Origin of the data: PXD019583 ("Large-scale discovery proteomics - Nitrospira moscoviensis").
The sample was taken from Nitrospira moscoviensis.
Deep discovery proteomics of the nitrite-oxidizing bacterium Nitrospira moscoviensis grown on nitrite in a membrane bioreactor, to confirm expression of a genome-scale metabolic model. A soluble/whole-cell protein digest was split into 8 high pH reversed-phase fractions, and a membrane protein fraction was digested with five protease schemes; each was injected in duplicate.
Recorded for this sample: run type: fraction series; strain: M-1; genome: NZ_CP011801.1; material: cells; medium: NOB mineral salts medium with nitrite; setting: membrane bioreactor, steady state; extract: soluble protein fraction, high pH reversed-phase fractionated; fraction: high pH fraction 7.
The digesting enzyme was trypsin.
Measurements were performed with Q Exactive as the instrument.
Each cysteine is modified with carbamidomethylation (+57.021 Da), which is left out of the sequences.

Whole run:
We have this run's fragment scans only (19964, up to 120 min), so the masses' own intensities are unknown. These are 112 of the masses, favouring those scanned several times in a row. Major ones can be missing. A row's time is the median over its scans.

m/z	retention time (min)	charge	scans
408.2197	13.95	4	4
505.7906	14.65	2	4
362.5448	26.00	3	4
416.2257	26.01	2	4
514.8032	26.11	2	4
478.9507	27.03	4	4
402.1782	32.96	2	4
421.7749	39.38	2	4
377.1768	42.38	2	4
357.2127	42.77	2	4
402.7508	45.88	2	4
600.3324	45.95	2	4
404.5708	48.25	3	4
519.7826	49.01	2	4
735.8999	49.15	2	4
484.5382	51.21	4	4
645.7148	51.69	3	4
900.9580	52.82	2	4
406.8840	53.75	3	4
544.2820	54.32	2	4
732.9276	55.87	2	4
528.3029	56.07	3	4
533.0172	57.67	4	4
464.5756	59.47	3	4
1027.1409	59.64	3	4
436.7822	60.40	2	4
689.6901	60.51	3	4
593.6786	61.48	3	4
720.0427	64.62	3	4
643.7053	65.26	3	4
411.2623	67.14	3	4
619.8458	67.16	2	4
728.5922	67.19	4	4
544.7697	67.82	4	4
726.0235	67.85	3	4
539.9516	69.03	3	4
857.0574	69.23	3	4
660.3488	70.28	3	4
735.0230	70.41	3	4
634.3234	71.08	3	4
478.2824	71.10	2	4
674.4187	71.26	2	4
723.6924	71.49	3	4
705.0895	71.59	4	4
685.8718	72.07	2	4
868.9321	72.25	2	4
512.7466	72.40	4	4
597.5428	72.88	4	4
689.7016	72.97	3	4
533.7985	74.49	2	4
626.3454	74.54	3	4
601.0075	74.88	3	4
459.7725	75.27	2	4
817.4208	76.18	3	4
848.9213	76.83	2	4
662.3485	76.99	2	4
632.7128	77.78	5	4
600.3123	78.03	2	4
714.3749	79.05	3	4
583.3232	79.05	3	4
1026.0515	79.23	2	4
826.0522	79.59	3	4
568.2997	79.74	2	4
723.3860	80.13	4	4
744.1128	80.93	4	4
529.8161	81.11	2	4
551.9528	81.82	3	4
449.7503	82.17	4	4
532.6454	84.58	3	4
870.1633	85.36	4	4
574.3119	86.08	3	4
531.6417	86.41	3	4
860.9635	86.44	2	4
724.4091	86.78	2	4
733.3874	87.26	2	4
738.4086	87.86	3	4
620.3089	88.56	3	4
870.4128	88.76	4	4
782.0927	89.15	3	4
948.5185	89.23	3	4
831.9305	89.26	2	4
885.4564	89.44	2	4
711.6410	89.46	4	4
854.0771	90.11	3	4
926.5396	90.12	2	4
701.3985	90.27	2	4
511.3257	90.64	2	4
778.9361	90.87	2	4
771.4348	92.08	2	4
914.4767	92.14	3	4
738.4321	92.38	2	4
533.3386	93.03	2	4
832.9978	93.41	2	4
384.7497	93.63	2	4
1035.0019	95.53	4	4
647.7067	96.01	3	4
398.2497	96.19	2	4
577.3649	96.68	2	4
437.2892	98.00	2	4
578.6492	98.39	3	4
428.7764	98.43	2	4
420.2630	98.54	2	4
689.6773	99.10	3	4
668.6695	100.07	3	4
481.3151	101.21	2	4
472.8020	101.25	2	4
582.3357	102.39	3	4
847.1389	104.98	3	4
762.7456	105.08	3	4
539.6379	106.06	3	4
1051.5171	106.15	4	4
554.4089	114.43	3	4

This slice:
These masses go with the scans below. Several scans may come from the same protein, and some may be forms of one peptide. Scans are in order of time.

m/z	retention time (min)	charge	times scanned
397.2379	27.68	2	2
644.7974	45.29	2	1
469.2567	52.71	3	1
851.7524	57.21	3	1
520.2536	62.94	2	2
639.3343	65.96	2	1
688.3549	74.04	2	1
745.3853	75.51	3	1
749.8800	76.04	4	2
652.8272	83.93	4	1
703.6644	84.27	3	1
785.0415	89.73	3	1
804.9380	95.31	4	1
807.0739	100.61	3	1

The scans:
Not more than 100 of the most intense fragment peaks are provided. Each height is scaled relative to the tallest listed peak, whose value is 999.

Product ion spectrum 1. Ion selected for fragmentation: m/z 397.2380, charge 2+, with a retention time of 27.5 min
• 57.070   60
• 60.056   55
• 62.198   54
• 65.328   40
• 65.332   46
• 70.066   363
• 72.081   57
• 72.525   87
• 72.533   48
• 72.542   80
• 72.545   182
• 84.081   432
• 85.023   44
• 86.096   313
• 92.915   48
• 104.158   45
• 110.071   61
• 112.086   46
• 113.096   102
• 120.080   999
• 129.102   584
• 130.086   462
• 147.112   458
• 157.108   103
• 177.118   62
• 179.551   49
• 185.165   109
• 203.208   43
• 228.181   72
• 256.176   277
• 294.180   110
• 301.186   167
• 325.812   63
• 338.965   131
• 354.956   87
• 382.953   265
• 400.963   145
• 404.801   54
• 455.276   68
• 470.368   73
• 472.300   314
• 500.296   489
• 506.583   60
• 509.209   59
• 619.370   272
Rank 1: unidentified

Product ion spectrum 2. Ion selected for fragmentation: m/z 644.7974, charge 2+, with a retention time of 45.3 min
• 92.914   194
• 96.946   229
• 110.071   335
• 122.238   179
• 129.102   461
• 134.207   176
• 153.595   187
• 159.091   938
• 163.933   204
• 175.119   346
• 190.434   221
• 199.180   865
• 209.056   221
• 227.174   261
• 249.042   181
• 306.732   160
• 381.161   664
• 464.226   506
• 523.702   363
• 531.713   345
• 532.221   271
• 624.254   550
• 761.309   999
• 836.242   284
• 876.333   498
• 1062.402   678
Rank 1: LLWDHCGMTR
Probability: 99%
Assignments: 761.309 y6, 159.091 imm. W, 199.180 a2, 381.161 y6^2, 624.254 y5, 464.226 y4, 876.333 y7, 175.119 y1, 531.713 y8^2, 110.071 imm. H, 227.174 b2

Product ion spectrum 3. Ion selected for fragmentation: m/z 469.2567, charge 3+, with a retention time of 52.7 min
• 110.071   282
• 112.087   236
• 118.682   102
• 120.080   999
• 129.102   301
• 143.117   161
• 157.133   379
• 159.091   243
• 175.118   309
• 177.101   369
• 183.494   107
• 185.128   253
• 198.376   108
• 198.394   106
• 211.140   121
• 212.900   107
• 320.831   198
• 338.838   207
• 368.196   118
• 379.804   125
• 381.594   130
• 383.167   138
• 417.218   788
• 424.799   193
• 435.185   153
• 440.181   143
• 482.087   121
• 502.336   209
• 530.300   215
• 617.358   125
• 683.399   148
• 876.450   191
Rank 1: KLLFMGGEIGQGR
Probability: 90%
Assignments: 120.080 imm. F, 417.218 y4, 175.118 y1, 112.087 imm. R-17, 530.300 y5, 502.336 b4, 876.450 b8

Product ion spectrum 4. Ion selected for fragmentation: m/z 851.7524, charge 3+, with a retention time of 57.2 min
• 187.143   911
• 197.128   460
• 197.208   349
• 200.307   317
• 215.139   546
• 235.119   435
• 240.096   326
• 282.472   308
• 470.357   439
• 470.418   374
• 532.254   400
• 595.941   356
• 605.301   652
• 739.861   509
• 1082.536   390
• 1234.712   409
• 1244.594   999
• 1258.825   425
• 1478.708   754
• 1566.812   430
Rank 1: no reliable match

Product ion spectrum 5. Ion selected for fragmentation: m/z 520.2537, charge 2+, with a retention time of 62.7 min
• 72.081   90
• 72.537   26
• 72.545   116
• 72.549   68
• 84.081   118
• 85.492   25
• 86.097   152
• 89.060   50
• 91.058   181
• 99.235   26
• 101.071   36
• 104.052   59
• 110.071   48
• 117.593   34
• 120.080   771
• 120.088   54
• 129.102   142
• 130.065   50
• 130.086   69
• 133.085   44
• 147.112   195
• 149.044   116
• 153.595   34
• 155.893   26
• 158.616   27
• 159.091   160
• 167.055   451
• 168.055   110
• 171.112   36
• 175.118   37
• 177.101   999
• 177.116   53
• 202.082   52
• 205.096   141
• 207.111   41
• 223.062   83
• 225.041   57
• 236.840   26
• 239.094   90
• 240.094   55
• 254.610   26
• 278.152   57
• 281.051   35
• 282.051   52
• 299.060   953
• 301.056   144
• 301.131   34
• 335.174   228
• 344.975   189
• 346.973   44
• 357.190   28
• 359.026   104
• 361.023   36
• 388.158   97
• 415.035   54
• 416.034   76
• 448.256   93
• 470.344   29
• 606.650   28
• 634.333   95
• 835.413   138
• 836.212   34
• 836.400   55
Rank 1: GFSNWIGMK
Probability: 99%
Assignments: 177.101 a2, 120.080 imm. F, 335.174 y3, 147.112 y1, 159.091 imm. W, 86.097 imm. L/I, 129.102 y1-18, 205.096 b2, 835.413 y7, 84.081 imm. K-17, 388.158 b4-18, 634.333 y5, 448.256 y4, 130.086 y1-17, 104.052 imm. M, 278.152 y2, 202.082 int SN, 171.112 int IG, 357.190 int WIG

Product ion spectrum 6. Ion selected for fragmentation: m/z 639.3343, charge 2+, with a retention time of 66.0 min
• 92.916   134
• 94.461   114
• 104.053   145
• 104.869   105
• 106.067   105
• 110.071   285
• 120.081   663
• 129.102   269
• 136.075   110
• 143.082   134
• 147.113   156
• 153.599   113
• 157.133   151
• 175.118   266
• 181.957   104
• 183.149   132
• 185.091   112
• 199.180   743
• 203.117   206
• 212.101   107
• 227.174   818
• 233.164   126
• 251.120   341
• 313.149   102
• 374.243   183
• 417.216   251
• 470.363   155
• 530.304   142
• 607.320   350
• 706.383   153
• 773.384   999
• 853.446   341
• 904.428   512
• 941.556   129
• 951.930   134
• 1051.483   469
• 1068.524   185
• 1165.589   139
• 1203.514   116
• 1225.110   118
Relative to scan 3, this peptide measures about 128.09 Da lighter. Recurring here: that scan's y1, y4 and y5. Moved by the same mass: that scan's b4 to 374.243 (b3 here).
Rank 1: LLFMGGEIGQGR
Probability: 99%
Assignments: 773.384 y8, 227.174 b2, 199.180 a2, 120.081 imm. F, 904.428 y9, 1051.483 y10, 175.118 y1, 417.216 y4, 374.243 b3, 104.053 imm. M, 530.304 y5

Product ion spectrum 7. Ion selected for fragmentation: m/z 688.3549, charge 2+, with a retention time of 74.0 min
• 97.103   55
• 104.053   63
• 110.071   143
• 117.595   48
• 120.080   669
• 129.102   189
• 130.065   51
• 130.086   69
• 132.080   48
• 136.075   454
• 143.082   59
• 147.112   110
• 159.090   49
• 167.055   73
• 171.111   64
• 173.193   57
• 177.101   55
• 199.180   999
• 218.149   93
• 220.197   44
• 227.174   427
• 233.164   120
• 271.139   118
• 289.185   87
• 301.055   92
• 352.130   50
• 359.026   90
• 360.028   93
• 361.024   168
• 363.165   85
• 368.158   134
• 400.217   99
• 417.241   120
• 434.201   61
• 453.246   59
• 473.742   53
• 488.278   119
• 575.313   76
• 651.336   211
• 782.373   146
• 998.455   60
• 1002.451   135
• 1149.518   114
Rank 1: LLFGYMYAQAAK
Probability: 99%
Assignments: 199.180 a2, 120.080 imm. F, 136.075 imm. Y, 227.174 b2, 651.336 y6, 129.102 y1-18, 782.373 y7, 1002.451 y9, 368.158 int FGY, 417.241 y4, 488.278 y5, 271.139 int AQA, 1149.518 y10, 147.112 y1, 400.217 y4-17, 218.149 y2, 289.185 y3, 363.165 int YAQ, 130.086 y1-17, 104.053 imm. M, 434.201 int YAQA, 143.082 int AA, 352.130 int GYM

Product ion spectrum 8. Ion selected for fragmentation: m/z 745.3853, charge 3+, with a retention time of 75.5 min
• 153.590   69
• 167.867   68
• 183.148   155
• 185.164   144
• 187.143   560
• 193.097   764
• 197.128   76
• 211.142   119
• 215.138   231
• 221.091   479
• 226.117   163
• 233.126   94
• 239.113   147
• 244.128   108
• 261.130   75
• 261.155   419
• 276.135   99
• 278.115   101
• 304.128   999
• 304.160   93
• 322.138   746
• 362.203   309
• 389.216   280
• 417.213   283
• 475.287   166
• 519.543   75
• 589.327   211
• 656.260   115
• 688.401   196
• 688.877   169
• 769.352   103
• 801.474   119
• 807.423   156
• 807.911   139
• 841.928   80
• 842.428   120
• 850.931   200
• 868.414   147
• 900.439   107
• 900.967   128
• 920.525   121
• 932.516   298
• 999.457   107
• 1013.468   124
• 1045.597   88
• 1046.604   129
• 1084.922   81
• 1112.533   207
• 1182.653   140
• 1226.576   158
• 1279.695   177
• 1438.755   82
Rank 1: GYTIVSGGTDTHLMLVNLTNK
Probability: 99%
Assignments: 304.128 b3-18, 193.097 a2, 322.138 b3, 187.143 int TI-28, 221.091 b2, 261.155 y2, 362.203 y3, 932.516 y8, 417.213 b4-18, 215.138 int TI, 589.327 y5, 850.931 y16^2, 688.401 y6, 475.287 y4, 807.423 y15^2, 239.113 int TH, 1182.653 y10, 842.428 y16-17^2, 801.474 y7, 244.128 y2-17, 1045.597 y9, 841.928 y16-18^2, 197.128 int TI-18

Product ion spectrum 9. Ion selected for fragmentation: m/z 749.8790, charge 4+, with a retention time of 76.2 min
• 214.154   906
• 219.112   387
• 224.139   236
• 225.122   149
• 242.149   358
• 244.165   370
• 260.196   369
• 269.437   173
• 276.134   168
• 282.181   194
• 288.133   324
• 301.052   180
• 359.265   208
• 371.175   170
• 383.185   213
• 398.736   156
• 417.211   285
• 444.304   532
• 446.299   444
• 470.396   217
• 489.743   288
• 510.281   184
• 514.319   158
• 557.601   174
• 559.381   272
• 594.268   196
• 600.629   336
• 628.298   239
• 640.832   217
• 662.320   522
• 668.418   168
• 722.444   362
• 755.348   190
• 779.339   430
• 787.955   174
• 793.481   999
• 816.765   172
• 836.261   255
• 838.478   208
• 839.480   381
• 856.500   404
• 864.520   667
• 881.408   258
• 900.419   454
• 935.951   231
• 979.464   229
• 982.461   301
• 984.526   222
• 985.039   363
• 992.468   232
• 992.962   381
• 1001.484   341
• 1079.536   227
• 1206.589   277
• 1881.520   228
Rank 1: QIFGAEHVNVQPHSGSQANMAAYLSVLK
Probability: 90%
Assignments: 793.481 y7, 214.154 a2, 864.520 y8, 900.419 b17-17^2, 446.299 y4, 992.962 b19-17^2, 260.196 y2, 722.444 y6, 242.149 b2, 1001.484 b19^2, 489.743 b9-18^2, 1206.589 b11-17, 559.381 y5, 224.139 b2-18, 992.468 b19-18^2, 935.951 b18-17^2, 979.464 b9-17, 383.185 b7-18^2, 359.265 y3, 276.134 int FGA, 225.122 b2-17

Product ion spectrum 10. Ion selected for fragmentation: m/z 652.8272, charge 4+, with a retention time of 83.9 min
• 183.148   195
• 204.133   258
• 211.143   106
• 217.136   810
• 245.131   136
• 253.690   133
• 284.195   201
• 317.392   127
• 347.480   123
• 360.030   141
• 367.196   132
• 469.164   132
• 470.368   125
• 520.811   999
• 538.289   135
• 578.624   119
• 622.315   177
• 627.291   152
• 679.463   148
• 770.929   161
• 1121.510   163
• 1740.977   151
Rank 1: MLYAFHENFVLPLSHDEVVYGK
Probability: 60%
Assignments: 217.136 a2, 204.133 y2, 622.315 y11^2, 245.131 b2, 469.164 int SHDE, 367.196 y3

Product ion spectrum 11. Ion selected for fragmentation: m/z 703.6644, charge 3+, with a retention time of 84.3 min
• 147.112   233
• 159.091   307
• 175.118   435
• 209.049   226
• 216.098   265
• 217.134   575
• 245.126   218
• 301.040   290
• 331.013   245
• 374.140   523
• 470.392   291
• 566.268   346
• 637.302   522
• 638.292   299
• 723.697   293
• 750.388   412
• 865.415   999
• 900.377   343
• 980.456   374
Rank 1: YPWGHMQPFVDIANYNR with an M+1 precursor
Probability: 90%
Assignments: 865.415 y7, 217.134 int PF-28, 637.302 y5, 175.118 y1, 750.388 y6, 566.268 y4, 900.377 b7, 159.091 imm. W, 245.126 int PF

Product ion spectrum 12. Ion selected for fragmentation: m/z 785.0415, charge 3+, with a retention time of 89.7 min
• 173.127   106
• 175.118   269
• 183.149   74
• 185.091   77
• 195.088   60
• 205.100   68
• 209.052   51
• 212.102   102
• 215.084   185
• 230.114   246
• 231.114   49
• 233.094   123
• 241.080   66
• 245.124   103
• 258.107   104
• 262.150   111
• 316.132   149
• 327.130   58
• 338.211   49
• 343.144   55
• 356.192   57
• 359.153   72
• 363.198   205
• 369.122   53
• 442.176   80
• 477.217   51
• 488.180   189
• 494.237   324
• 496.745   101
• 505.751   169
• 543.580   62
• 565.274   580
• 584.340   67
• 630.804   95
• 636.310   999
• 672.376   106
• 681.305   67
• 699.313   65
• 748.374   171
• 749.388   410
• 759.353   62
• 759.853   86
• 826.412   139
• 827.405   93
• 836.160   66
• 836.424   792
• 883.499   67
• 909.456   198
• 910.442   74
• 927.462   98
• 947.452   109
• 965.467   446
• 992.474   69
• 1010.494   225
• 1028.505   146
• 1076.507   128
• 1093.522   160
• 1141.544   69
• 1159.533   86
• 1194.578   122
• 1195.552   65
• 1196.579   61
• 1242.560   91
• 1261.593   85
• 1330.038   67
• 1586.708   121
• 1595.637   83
Rank 1: no reliable match

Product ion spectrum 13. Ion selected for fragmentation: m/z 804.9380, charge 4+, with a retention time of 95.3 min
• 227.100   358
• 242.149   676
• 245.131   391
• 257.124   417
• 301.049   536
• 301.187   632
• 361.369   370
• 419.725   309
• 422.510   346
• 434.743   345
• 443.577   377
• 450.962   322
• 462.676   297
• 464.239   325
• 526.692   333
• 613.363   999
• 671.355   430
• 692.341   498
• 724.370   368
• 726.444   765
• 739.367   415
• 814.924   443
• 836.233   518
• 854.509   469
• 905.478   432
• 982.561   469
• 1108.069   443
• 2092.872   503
Rank 1: QDVSHLVALLERPGEKDYALQQLAQLGPK
Probability: 60%
Assignments: 613.363 y6, 726.444 y7, 301.187 y3, 854.509 y8, 982.561 y9

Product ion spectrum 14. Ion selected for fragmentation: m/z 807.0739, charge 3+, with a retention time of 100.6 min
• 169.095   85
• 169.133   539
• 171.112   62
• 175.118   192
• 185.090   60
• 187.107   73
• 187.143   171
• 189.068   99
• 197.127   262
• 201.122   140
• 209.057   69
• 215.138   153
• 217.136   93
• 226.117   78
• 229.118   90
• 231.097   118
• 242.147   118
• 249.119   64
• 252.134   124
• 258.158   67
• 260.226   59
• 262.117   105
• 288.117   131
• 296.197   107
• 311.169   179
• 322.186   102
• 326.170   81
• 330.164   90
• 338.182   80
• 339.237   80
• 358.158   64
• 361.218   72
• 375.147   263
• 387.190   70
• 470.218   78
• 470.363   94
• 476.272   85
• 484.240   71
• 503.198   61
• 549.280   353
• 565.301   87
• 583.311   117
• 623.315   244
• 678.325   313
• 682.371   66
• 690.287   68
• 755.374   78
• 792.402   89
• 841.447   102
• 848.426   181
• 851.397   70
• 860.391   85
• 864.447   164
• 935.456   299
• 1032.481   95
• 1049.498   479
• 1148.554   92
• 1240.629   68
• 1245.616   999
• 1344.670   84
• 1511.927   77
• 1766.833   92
Rank 1: GMWVSEAVTLVPVNSGLEGMSVR with an M+1 precursor
Probability: 99%
Assignments: 1245.616 y12, 169.133 int VP-28, 1049.498 y10, 549.280 y5, 678.325 y6, 935.456 y9, 375.147 b3, 197.127 int VP, 623.315 y12^2, 175.118 y1, 848.426 y8, 311.169 int PVN, 187.143 int TL-28, 215.138 int TL, 201.122 int VT, 288.117 int SEA, 296.197 int VPV, 189.068 b2, 1032.481 y10-17, 1148.554 y11, 860.391 b8, 169.095 int VS-18, 187.107 int VS, 361.218 y3, 690.287 b6, 171.112 int AV

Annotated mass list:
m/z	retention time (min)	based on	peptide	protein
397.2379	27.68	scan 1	unknown	-
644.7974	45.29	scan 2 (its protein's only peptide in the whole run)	LLWDHCGMTR	sdhA (rests on one peptide)
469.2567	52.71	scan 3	KLLFMGGEIGQGR	glgB
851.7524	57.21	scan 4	unknown	-
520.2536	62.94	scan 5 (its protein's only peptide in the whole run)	GFSNWIGMK	EfeO-type cupredoxin-like domain-containing protein (A0A0K2GHR1) (rests on one peptide)
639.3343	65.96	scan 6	LLFMGGEIGQGR	glgB
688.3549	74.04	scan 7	LLFGYMYAQAAK	glgB
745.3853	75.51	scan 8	GYTIVSGGTDTHLMLVNLTNK	glyA
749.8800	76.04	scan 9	QIFGAEHVNVQPHSGSQANMAAYLSVLK	glyA
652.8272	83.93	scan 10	MLYAFHENFVLPLSHDEVVYGK (uncertain)	glgB, if the peptide is right
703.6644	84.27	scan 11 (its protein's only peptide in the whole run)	YPWGHMQPFVDIANYNR with an M+1 precursor	Sulfatase-modifying factor enzyme-like domain-containing protein (A0A0K2GGU1) (rests on one peptide)
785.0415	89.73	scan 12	unknown	-
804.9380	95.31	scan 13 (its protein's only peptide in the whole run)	QDVSHLVALLERPGEKDYALQQLAQLGPK (uncertain)	HEAT repeat domain-containing protein (A0A0K2G975), if the peptide is right (rests on one peptide)
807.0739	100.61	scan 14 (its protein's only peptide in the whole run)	GMWVSEAVTLVPVNSGLEGMSVR with an M+1 precursor	Sulfatase-modifying factor enzyme-like domain-containing protein (A0A0K2GGU1) (rests on one peptide)

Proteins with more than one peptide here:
- Scans 3, 6 and 7: 3 peptides of 1,4-alpha-glucan branching enzyme GlgB (glgB, A0A0K2GH17). These scans cover residues 469-493 of its 645 residues. Scan 10 may belong here too.
- Scans 8 and 9: 2 peptides of Serine hydroxymethyltransferase (glyA, A0A0K2G6K8). These scans cover residues 87-114 and 307-327 of its 420 residues.
- Scans 11 and 14: 2 peptides of Sulfatase-modifying factor enzyme-like domain-containing protein (NITMOv2_3784, A0A0K2GGU1). These scans cover residues 151-190 of its 281 residues.